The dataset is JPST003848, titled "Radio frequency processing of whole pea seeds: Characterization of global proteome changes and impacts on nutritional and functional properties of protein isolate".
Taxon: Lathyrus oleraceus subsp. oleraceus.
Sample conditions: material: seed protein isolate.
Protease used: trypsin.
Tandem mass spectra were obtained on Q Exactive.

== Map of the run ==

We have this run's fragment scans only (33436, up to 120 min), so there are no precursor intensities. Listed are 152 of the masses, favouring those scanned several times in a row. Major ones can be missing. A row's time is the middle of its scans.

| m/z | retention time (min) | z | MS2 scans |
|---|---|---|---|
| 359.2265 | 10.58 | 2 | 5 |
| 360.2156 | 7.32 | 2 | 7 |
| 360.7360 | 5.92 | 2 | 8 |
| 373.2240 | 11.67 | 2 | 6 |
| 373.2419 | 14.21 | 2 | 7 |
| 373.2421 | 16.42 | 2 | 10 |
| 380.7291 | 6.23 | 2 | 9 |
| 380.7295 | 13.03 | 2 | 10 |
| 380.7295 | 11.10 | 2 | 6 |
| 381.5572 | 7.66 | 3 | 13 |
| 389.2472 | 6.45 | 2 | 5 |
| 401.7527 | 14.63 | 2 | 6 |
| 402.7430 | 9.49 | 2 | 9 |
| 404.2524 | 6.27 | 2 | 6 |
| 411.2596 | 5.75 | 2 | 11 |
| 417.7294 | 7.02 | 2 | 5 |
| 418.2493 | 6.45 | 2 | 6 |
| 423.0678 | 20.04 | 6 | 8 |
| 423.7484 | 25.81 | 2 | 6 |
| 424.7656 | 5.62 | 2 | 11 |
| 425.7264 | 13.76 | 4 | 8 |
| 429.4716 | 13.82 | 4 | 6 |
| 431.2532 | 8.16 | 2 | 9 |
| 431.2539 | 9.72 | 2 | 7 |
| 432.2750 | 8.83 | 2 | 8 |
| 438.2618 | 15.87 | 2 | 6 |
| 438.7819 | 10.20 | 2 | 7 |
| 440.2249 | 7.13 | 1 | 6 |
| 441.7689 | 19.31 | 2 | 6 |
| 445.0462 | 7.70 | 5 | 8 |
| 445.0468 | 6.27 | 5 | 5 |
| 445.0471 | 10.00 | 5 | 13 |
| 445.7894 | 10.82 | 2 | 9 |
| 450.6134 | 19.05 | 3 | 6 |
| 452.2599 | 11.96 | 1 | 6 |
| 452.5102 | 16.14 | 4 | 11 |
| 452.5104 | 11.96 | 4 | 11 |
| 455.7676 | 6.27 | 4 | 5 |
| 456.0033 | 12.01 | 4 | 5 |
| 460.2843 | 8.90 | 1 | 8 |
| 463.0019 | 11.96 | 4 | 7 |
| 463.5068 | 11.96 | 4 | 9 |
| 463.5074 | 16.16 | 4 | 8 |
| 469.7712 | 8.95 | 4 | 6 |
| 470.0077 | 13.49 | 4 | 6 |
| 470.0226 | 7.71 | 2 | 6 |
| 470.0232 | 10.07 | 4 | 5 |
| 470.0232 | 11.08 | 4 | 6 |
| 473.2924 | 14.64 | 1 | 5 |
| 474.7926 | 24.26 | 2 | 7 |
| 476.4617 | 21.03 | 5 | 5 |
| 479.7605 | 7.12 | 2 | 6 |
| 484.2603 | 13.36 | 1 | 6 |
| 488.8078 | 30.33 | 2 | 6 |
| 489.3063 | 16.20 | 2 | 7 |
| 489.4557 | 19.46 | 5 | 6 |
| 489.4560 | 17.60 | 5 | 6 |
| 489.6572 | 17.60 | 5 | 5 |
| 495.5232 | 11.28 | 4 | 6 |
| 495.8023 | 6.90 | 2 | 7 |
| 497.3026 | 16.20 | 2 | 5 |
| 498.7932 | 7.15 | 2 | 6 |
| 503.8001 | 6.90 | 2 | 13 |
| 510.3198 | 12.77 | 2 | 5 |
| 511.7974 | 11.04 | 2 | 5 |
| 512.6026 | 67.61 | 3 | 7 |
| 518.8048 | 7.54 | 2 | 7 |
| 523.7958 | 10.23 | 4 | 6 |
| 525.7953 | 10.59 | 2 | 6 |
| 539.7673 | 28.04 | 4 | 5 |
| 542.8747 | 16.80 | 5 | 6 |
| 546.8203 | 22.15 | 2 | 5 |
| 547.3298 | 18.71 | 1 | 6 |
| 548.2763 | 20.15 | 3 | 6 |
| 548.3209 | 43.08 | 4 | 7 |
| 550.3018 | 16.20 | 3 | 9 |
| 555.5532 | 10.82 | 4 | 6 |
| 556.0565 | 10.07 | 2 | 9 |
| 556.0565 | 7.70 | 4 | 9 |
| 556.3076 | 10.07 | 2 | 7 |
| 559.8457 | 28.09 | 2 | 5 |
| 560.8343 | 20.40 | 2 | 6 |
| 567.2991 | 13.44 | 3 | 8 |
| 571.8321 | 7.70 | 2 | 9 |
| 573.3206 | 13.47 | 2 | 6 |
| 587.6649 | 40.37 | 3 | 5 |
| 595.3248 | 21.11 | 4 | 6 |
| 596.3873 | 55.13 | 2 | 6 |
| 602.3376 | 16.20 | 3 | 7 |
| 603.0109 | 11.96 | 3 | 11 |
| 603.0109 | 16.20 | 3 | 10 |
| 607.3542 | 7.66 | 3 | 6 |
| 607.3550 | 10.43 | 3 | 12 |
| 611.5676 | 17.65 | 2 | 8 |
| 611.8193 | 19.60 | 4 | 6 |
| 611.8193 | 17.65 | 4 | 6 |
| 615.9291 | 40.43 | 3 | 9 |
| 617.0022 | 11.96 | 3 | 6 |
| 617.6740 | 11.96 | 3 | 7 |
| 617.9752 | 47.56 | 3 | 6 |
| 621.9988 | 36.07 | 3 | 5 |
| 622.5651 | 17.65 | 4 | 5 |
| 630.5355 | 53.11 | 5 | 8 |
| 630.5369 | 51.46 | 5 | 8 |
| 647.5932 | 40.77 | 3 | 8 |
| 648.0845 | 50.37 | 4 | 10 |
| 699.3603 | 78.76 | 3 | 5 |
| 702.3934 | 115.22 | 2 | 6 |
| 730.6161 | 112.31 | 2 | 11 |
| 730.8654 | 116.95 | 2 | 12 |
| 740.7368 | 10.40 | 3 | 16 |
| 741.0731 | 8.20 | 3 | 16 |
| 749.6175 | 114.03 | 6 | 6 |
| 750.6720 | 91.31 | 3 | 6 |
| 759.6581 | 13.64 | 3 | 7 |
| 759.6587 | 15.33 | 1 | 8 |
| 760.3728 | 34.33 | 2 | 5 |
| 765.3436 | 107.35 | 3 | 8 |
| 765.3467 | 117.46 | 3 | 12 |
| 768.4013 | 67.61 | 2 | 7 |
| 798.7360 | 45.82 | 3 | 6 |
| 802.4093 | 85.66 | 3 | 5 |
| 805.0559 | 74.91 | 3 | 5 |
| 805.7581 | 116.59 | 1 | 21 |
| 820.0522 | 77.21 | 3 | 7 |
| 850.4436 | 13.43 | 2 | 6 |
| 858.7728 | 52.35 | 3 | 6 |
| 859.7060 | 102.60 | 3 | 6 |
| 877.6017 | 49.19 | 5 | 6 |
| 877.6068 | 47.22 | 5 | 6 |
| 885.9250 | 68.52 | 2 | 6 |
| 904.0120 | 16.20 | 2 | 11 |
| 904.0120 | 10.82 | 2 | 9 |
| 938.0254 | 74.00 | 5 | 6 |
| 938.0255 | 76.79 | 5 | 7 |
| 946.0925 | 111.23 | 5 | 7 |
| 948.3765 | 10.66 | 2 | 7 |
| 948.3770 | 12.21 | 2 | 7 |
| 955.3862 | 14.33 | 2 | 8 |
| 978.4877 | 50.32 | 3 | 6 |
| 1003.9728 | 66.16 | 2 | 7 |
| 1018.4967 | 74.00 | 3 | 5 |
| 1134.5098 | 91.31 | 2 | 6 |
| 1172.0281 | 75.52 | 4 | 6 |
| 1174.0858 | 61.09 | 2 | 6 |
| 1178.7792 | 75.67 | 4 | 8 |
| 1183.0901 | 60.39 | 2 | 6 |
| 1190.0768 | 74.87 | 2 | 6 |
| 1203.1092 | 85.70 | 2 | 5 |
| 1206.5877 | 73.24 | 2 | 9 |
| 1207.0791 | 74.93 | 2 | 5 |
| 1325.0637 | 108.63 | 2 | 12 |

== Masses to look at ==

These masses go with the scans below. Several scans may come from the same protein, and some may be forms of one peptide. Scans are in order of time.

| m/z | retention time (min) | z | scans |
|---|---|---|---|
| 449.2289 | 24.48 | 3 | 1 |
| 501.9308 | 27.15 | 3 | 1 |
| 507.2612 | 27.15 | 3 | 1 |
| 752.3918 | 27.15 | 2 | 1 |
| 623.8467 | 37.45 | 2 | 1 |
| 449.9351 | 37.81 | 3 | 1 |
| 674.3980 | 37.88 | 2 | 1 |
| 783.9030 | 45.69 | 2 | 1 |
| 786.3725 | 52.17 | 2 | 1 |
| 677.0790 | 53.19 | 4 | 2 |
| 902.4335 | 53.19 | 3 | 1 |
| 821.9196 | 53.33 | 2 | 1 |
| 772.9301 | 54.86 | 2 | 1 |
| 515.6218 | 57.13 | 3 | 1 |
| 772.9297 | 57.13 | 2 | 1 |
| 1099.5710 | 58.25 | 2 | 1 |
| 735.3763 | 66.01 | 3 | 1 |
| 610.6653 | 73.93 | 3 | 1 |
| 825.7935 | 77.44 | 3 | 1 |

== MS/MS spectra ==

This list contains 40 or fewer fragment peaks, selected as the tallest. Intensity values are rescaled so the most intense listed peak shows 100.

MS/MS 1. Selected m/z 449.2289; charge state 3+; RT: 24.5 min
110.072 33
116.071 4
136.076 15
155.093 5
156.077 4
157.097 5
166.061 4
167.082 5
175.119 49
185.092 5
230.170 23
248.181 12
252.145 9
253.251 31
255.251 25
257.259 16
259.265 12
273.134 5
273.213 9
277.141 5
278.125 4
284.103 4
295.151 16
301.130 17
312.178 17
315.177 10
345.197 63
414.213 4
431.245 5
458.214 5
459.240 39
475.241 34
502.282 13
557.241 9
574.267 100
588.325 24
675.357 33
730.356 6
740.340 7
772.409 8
Assigned peaks: Imm-H 110.072; Imm-Y 136.076; PS-CO internal 157.097; PS-H2O internal 167.082; y1 175.119; PS internal 185.092; whole tag 230.170; YH-CO internal 273.134; y2-NH3 295.151; YH internal 301.130; y2 312.178; b1 345.197; LYH internal 414.213; a2 431.245; y3-NH3 458.214; b2 459.240; y3 475.241; b3-NH3 557.241; b3 574.267; y4 588.325; y5 675.357; b5-H2O 740.340; y6 772.409
Possible sequences:
  (tmt)-N(deam)NDPSLYHR: good, 95%
Source protein: Seed linoleate 9S-lipoxygenase-2 (LOX1.2, P14856)

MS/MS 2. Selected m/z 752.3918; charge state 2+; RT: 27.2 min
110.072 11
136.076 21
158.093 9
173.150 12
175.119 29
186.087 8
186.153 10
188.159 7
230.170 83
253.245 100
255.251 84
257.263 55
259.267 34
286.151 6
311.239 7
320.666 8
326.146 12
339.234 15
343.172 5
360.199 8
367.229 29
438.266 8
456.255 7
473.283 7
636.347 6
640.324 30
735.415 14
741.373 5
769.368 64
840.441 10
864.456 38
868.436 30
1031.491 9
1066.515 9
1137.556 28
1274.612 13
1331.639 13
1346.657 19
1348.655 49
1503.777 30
Assigned peaks: Imm-H 110.072; Imm-Y 136.076; y1-NH3 158.093; y1 175.119; GQ internal 186.087; whole tag 230.170; y2-NH3 286.151; a1 339.234; y3-NH3 343.172; y3 360.199; b1 367.229; b2 438.266; y4-NH3 456.255; y4 473.283; y5 636.347; b4 640.324; y6 735.415; a5 741.373; b5 769.368; a6 840.441; y7 864.456; b6 868.436; b7 1031.491; y9 1066.515; y10 1137.556; parent 1503.777
Possible sequences:
  (tmt)-HASDEVYLGQR: firm, 99%
Source protein: Seed linoleate 9S-lipoxygenase-2 (LOX1.2, P14856)

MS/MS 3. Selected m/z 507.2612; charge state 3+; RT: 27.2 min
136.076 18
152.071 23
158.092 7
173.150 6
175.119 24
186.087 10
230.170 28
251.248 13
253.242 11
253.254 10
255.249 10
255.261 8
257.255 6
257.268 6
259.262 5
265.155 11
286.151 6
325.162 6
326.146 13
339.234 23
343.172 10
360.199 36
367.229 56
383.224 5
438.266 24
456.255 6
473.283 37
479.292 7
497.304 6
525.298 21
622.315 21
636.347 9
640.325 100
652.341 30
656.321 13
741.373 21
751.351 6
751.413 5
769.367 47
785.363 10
Assigned peaks: nothing assigned
Possible sequences: no peptide assigned

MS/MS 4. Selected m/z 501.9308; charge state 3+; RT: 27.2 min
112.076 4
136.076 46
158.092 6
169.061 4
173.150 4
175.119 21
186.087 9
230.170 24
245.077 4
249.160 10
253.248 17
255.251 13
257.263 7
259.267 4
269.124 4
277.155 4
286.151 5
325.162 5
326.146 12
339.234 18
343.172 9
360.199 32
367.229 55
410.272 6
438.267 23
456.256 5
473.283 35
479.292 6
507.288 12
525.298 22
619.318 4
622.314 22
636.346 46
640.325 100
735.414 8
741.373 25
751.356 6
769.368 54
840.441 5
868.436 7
The same neutral mass as scan 2, at another charge and at about the same time. Recurring here: that scan's b4, b5, b6, y1, y3, y4, y5 and y6.
Assigned peaks: Imm-Y 136.076; y1-NH3 158.092; y1 175.119; GQ internal 186.087; whole tag 230.170; DE internal 245.077; YL-CO internal 249.160; YL internal 277.155; y2-NH3 286.151; a1 339.234; y3-NH3 343.172; y3 360.199; b1 367.229; a2 410.272; b2 438.267; y4-NH3 456.256; y4 473.283; b3-H2O 507.288; b3 525.298; y5-NH3 619.318; b4-H2O 622.314; y5 636.346; b4 640.325; y6 735.414; a5 741.373; b5-H2O 751.356; b5 769.368; a6 840.441; b6 868.436
Possible sequences:
  (tmt)-HASDEVYLGQR: firm, 99%
Source protein: Seed linoleate 9S-lipoxygenase-2 (LOX1.2, P14856)

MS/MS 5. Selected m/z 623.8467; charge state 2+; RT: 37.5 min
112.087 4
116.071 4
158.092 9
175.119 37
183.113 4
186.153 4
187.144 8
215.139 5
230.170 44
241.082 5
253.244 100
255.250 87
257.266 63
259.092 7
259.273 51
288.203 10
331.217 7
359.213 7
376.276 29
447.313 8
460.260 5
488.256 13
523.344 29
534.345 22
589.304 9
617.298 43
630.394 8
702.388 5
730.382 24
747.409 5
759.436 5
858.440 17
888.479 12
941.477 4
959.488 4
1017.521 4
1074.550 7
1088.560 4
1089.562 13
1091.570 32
Assigned peaks: Imm-R-NH3 112.087; y1-NH3 158.092; y1 175.119; whole tag 230.170; y2 288.203; a1 331.217; b1 359.213; a2 460.260; b2 488.256; a3 589.304; b3 617.298; y5 630.394; a4 702.388; b4 730.382; y6 759.436; b5 858.440; y7 888.479; b6-H2O 941.477; b6 959.488
Possible sequences:
  (tmt)-EEELQTLR: firm, 99%
Source protein: Seed linoleate 9S-lipoxygenase-2 (LOX1.2, P14856)

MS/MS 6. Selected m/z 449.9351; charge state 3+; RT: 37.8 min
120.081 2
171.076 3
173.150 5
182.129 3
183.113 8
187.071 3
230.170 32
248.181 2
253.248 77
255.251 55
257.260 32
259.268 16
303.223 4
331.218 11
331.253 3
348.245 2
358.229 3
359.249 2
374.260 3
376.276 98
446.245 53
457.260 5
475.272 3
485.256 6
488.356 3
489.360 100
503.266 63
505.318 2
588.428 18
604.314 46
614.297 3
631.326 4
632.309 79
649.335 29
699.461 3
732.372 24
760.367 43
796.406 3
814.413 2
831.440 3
Assigned peaks: GE internal 187.071; whole tag 230.170; a1 303.223; b1 331.218; y1-NH3 359.249; y1 376.276; b2 446.245; a3 475.272; b3-H2O 485.256; y2 489.360; b3 503.266; y3 588.428; a4 604.314; b4-H2O 614.297; b4 632.309; y4-NH3 699.461; a5 732.372; b5 760.367
Possible sequences:
  (tmt)-TDGEQVLK(tmt): firm, 99%
Source protein: Seed linoleate 9S-lipoxygenase-2 (LOX1.2, P14856)

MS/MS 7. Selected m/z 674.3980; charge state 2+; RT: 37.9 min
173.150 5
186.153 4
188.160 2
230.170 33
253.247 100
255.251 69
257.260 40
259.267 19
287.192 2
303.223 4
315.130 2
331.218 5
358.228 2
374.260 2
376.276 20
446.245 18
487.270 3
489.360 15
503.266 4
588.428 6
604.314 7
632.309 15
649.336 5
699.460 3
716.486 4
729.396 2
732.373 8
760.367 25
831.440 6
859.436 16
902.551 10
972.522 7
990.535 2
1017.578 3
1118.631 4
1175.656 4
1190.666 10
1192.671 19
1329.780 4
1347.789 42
The same neutral mass as scan 6, in a different charge state and at about the same time. The peaks in common include scan 6's b1, b2, b3, b4, b5, y1, y2 and y3.
Assigned peaks: whole tag 230.170; a1 303.223; GEQ internal 315.130; b1 331.218; y1 376.276; b2 446.245; y2 489.360; b3 503.266; y3 588.428; a4 604.314; b4 632.309; y4-NH3 699.460; y4 716.486; a5 732.373; b5 760.367; a6 831.440; b6 859.436; y6 902.551; b7 972.522; y7 1017.578; parent 1347.789
Possible sequences:
  (tmt)-TDGEQVLK(tmt): firm, 99%
Source protein: Seed linoleate 9S-lipoxygenase-2 (LOX1.2, P14856)

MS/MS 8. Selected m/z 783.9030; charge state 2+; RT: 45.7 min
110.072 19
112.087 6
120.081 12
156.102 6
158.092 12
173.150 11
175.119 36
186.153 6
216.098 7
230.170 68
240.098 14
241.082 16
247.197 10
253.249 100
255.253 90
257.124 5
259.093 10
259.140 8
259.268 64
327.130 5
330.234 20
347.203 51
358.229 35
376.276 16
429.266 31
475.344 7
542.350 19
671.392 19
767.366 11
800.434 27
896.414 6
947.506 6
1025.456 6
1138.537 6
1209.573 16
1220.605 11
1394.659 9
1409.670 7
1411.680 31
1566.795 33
Assigned peaks: Imm-R-NH3 112.087; Imm-F 120.081; y1-NH3 158.092; y1 175.119; whole tag 230.170; y2-NH3 259.140; a1 330.234; y3 347.203; b1 358.229; b2 429.266; b3 542.350; b4 671.392; y7 767.366; b5 800.434; y8 896.414; b6 947.506; y9 1025.456; y10 1138.537; y11 1209.573; b9 1220.605; parent 1566.795
Possible sequences:
  (tmt)-QAIEEFSADATR: firm, 99%
Source protein: leucine--tRNA ligase (KIW84_054755, A0A9D5AIW8)

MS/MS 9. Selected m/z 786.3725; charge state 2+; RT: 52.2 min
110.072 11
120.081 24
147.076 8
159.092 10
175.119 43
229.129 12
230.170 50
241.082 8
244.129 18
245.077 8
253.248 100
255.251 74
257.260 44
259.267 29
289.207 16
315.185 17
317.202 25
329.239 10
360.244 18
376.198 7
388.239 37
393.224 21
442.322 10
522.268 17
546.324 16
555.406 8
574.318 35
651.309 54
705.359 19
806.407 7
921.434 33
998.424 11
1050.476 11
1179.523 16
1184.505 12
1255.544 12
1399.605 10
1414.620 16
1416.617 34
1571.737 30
Assigned peaks: Imm-F 120.081; Imm-W 159.092; y1 175.119; y2-NH3 229.129; whole tag 230.170; DE internal 245.077; a1 289.207; b1 317.202; a2 360.244; y3-NH3 376.198; b2 388.239; y3 393.224; y4 522.268; a3 546.324; b3 574.318; y5 651.309; b4 705.359; b5 806.407; b6 921.434; y8 998.424; b7 1050.476; b8 1179.523; y9 1184.505; y10 1255.544; parent 1571.737
Possible sequences:
  (tmt)-SAWMTDEEFAR: firm, 99%
Source protein: Seed linoleate 9S-lipoxygenase-2 (LOX1.2, P14856)

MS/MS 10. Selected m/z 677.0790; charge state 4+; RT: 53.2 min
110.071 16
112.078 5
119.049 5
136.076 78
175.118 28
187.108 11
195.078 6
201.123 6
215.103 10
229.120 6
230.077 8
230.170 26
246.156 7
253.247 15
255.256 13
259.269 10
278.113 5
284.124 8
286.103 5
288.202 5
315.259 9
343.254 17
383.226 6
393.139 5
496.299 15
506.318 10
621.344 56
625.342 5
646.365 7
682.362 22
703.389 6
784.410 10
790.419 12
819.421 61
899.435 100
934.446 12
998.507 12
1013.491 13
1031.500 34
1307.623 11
Assigned peaks: Imm-H 110.071; Imm-Y 136.076; y1 175.118; DV-CO internal 187.108; DL-CO internal 201.123; DV internal 215.103; DL internal 229.120; ND internal 230.077; whole tag 230.170; y2 246.156; YN internal 278.113; a1 315.259; b1 343.254; YND internal 393.139; y4 496.299; b2 506.318; b3 621.344; y5 625.342; y6 682.362; b4 784.410; y7 819.421; b5 899.435; y8 934.446; b6 998.507; y9-H2O 1013.491; y9 1031.500
Possible sequences:
  (tmt)-IYDYDVYNDLGNPDHGEHLAR: firm, 99%
Source protein: Seed linoleate 9S-lipoxygenase-2 (LOX1.2, P14856)

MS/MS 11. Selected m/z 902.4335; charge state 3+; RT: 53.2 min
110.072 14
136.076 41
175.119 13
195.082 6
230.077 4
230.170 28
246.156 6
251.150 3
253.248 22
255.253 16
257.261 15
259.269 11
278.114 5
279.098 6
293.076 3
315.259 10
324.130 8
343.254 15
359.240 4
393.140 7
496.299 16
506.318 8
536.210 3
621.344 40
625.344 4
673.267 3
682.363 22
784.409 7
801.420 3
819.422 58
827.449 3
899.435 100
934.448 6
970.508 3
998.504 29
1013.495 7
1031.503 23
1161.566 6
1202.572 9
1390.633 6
The same neutral mass as scan 10, at another charge and at about the same time. Shared peaks include scan 10's y1, y2, y4, y5, y6, y7, y8 and y9.
Assigned peaks: Imm-H 110.072; Imm-Y 136.076; y1 175.119; ND internal 230.077; whole tag 230.170; y2 246.156; HL internal 251.150; YN internal 278.114; YD internal 279.098; a1 315.259; HGE internal 324.130; b1 343.254; y3 359.240; YND internal 393.140; y4 496.299; b2 506.318; PDHGE internal 536.210; b3 621.344; y5 625.344; PDHGEH internal 673.267; y6 682.363; b4 784.409; y7 819.422; b5 899.435; y8 934.448; a6 970.508; b6 998.504; y9-H2O 1013.495; y9 1031.503; b7 1161.566; y11 1202.572; b9 1390.633
Possible sequences:
  (tmt)-IYDYDVYNDLGNPDHGEHLAR: firm, 99%
Source protein: Seed linoleate 9S-lipoxygenase-2 (LOX1.2, P14856)

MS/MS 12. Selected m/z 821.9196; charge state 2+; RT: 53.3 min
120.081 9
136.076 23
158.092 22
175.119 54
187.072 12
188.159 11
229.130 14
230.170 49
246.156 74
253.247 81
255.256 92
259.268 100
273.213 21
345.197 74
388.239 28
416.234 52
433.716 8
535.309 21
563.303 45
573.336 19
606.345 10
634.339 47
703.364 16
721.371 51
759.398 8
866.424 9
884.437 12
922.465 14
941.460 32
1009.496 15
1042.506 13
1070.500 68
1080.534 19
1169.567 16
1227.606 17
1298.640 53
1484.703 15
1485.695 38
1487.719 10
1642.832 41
Assigned peaks: Imm-F 120.081; Imm-Y 136.076; y1-NH3 158.092; y1 175.119; GE internal 187.072; y2-NH3 229.130; whole tag 230.170; y2 246.156; b1 345.197; a2 388.239; b2 416.234; a3 535.309; b3 563.303; y5 573.336; a4 606.345; b4 634.339; b5-H2O 703.364; b5 721.371; y7 759.398; b6-H2O 866.424; b6 884.437; y8 922.465; b7 941.460; y9 1009.496; a8 1042.506; b8 1070.500; y10 1080.534; b9 1169.567; y11 1227.606; y12 1298.640; parent 1642.832
Possible sequences:
  (tmt)-DAFASYGEVVEAR: firm, 99%
Source protein: Glycine-rich RNA-binding protein (KIW84_052975, P93486)

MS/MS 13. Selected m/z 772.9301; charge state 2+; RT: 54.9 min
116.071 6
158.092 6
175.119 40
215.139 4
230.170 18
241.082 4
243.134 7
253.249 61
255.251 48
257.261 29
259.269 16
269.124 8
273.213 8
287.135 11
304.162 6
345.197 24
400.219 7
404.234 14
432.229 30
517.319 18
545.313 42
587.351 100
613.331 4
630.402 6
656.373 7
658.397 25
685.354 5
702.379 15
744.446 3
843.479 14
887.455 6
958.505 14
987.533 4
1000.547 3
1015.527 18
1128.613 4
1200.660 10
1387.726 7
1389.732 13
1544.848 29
Assigned peaks: y1-NH3 158.092; y1 175.119; IE-CO internal 215.139; whole tag 230.170; IE internal 243.134; y2-NH3 287.135; y2 304.162; b1 345.197; y3-NH3 400.219; a2 404.234; b2 432.229; a3 517.319; b3 545.313; y5 587.351; a4 630.402; b4 658.397; y6-NH3 685.354; y6 702.379; b6 843.479; y8 887.455; b7 958.505; a8 987.533; y9 1000.547; b8 1015.527; b9 1128.613; y11 1200.660; parent 1544.848
Possible sequences:
  (tmt)-DSLINAN(deam)GLIER: tentative, 50%
  (tmt)-DSLINAN(deam)GIIER: tentative, 50%
Leucine and isoleucine cannot be told apart here.
Source protein: Seed linoleate 9S-lipoxygenase-2 (LOX1.2, P14856)

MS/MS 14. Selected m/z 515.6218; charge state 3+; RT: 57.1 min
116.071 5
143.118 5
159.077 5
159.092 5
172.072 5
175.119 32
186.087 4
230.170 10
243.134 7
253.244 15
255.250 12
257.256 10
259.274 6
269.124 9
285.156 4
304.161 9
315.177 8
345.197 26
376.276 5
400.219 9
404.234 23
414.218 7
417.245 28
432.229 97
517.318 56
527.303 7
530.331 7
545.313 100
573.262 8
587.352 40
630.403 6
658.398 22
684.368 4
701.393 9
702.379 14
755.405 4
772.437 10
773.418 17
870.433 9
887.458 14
Assigned peaks: y1 175.119; NA internal 186.087; whole tag 230.170; IE internal 243.134; y2 304.161; b1 345.197; y3-NH3 400.219; a2 404.234; b2-H2O 414.218; y3 417.245; b2 432.229; a3 517.318; b3-H2O 527.303; y4 530.331; b3 545.313; y5 587.352; a4 630.403; b4 658.398; y6-H2O 684.368; y6 702.379; b5 772.437; y7 773.418; y8-NH3 870.433; y8 887.458
Possible sequences:
  (tmt)-DSLINAN(deam)GLIER: tentative, 50%
  (tmt)-DSLINAN(deam)GIIER: tentative, 50%
Leucine and isoleucine cannot be told apart here.
Source protein: Seed linoleate 9S-lipoxygenase-2 (LOX1.2, P14856)

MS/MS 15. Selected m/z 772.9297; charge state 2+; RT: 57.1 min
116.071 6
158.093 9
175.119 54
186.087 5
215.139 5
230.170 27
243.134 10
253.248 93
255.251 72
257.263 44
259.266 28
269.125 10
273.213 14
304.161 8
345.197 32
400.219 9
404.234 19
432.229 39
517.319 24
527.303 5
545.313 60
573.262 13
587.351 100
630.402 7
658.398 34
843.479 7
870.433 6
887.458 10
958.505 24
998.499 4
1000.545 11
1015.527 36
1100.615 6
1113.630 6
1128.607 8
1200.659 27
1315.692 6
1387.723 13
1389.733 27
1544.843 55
Assigned peaks: y1-NH3 158.093; y1 175.119; NA internal 186.087; IE-CO internal 215.139; whole tag 230.170; IE internal 243.134; y2 304.161; b1 345.197; y3-NH3 400.219; a2 404.234; b2 432.229; a3 517.319; b3-H2O 527.303; b3 545.313; y5 587.351; a4 630.402; b4 658.398; b6 843.479; y8-NH3 870.433; y8 887.458; b7 958.505; b8-NH3 998.499; y9 1000.545; b8 1015.527; a9 1100.615; y10 1113.630; b9 1128.607; y11 1200.659; parent 1544.843
Possible sequences:
  (tmt)-DSLINAN(deam)GLIER: tentative, 50%
  (tmt)-DSLINAN(deam)GIIER: tentative, 50%
Leucine and isoleucine cannot be told apart here.
Source protein: Seed linoleate 9S-lipoxygenase-2 (LOX1.2, P14856)

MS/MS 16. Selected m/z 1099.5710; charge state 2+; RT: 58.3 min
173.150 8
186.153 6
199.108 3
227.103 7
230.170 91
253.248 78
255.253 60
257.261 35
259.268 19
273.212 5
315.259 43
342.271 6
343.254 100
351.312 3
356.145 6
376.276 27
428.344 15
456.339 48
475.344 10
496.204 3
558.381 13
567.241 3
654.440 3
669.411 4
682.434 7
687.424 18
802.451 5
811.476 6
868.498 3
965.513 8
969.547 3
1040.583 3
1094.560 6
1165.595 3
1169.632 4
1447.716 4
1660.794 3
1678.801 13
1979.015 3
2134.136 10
Assigned peaks: whole tag 230.170; a1 315.259; b1 343.254; PEE internal 356.145; y1 376.276; a2 428.344; b2 456.339; y2 475.344; y3-CH4SO 558.381; a4 654.440; b4 682.434; y4-CH4SO 687.424; y5-CH4SO 802.451; b5 811.476; b6 868.498; y6-CH4SO 965.513; b7 969.547; b8 1040.583; y7-CH4SO 1094.560; y8-CH4SO 1165.595; b9 1169.632; b11 1447.716; y13-CH4SO 1678.801
Possible sequences:
  (tmt)-LLPEEGTAEYDEM(ox)VK(tmt): firm, 99%
Source protein: Seed linoleate 9S-lipoxygenase-2 (LOX1.2, P14856)

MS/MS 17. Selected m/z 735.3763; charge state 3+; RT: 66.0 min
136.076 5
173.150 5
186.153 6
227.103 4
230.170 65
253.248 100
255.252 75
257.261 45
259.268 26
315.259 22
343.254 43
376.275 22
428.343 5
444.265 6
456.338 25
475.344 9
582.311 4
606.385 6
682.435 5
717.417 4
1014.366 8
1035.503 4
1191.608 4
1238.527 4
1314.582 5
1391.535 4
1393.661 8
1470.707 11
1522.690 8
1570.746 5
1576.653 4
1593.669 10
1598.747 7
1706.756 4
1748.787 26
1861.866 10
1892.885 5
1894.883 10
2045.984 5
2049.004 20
Compared with scan 16, this peptide measures about 5.98 Da heavier. The peaks in common include that scan's b1, b2, b4, y1 and y2.
Assigned peaks: Imm-Y 136.076; whole tag 230.170; a1 315.259; b1 343.254; y1 376.275; a2 428.343; b2 456.338; y2 475.344; y3 606.385; b4 682.435; y4-H2O 717.417; b9 1191.608; y11 1522.690; a12 1570.746; b12 1598.747; y13 1748.787; y14 1861.866
Possible sequences:
  (tmt)-LLPEEGTAEYDEMVK(tmt), carrying a sodium ion in place of a proton (+21.982 Da) at an undetermined site: good, 90%
Source protein: Seed linoleate 9S-lipoxygenase-2 (LOX1.2, P14856)

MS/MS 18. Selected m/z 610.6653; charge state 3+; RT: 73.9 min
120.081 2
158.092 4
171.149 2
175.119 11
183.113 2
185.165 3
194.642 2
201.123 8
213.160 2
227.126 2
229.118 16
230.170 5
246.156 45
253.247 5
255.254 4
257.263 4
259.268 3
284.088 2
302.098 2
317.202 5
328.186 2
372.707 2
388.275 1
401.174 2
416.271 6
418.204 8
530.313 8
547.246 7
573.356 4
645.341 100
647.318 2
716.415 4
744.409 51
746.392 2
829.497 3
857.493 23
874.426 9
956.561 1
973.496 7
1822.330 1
Assigned peaks: y1-NH3 158.092; y1 175.119; VI-CO internal 185.165; VE-CO internal 201.123; VI internal 213.160; VE internal 229.118; whole tag 230.170; y2 246.156; EGD-H2O internal 284.088; EGD internal 302.098; b1 317.202; DVI internal 328.186; a2 388.275; y4-NH3 401.174; b2 416.271; y4 418.204; b3 530.313; y5 547.246; b4 645.341; a5 716.415; b5 744.409; a6 829.497; b6 857.493; y8 874.426; b7 956.561; y9 973.496
Possible sequences:
  (tmt)-SVNDVIVEVVEGDAR: firm, 99%
Source protein: UspA domain-containing protein (KIW84_064518, A0A9D4WBX2)

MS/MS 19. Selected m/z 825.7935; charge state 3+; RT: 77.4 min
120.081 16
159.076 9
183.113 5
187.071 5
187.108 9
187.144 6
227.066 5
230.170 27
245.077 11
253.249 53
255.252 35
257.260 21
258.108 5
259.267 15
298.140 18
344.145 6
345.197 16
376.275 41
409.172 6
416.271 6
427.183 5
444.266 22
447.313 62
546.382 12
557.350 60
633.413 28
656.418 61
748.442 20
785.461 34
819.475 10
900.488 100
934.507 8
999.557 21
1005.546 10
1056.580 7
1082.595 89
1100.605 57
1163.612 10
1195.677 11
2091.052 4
Assigned peaks: SA internal 159.076; AD internal 187.071; VS internal 187.108; ED-H2O internal 227.066; whole tag 230.170; ED internal 245.077; AAD internal 258.108; VED internal 344.145; b1 345.197; y1 376.275; a2 416.271; b2 444.266; y2 447.313; y3 546.382; b3 557.350; y4 633.413; b4 656.418; y5 748.442; b5 785.461; y6 819.475; b6 900.488; y7 934.507; b7 999.557; y8 1005.546; b8-H2O 1082.595; b8 1100.605; y10 1163.612; b9-H2O 1195.677
Possible sequences:
  (tmt)-DVLVEDVTIVSAADADSVAK(tmt): firm, 99%
Source protein: leucine--tRNA ligase (KIW84_054755, A0A9D5AIW8)

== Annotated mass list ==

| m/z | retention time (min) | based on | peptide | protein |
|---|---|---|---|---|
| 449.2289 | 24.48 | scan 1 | (tmt)-N(deam)NDPSLYHR | LOX1.2 |
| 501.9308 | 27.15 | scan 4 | (tmt)-HASDEVYLGQR | LOX1.2 |
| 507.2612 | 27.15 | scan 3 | unknown | - |
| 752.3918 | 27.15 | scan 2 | (tmt)-HASDEVYLGQR | LOX1.2 |
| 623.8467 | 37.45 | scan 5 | (tmt)-EEELQTLR | LOX1.2 |
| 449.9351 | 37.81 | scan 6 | (tmt)-TDGEQVLK(tmt) | LOX1.2 |
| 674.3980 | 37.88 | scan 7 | (tmt)-TDGEQVLK(tmt) | LOX1.2 |
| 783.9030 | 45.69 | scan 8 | (tmt)-QAIEEFSADATR | leucine--tRNA ligase (A0A9D5AIW8) |
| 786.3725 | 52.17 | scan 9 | (tmt)-SAWMTDEEFAR | LOX1.2 |
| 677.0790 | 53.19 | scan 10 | (tmt)-IYDYDVYNDLGNPDHGEHLAR | LOX1.2 |
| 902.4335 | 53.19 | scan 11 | (tmt)-IYDYDVYNDLGNPDHGEHLAR | LOX1.2 |
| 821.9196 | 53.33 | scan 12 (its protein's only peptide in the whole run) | (tmt)-DAFASYGEVVEAR | Glycine-rich RNA-binding protein (P93486) (rests on one peptide) |
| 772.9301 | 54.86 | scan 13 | (tmt)-DSLINAN(deam)GLIER (I or L uncertain) | LOX1.2 |
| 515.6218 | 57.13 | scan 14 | (tmt)-DSLINAN(deam)GLIER (I or L uncertain) | LOX1.2 |
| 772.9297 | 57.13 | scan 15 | (tmt)-DSLINAN(deam)GLIER (I or L uncertain) | LOX1.2 |
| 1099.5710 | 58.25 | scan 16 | (tmt)-LLPEEGTAEYDEM(ox)VK(tmt) | LOX1.2 |
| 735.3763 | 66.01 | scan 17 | (tmt)-LLPEEGTAEYDEMVK(tmt) plus a sodium ion in place of a proton (+21.982 Da), site not determined | LOX1.2 |
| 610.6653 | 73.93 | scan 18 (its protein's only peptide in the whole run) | (tmt)-SVNDVIVEVVEGDAR | UspA domain-containing protein (A0A9D4WBX2) (rests on one peptide) |
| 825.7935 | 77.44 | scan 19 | (tmt)-DVLVEDVTIVSAADADSVAK(tmt) | leucine--tRNA ligase (A0A9D5AIW8) |

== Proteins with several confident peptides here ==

- Scans 1, 2, 4, 5, 6, 7, 9, 10, 11, 13, 14, 15, 16 and 17: 8 peptides of Seed linoleate 9S-lipoxygenase-2 (LOX1.2, P14856). These scans cover residues 189-196, 209-229, 345-352, 364-374, 570-581, 740-754, 783-793 and 826-834 of its 864 residues.
- Scans 8 and 19: 2 peptides of leucine--tRNA ligase (KIW84_054755, A0A9D5AIW8). These scans cover residues 760-771 and 1077-1096 of its 1121 residues.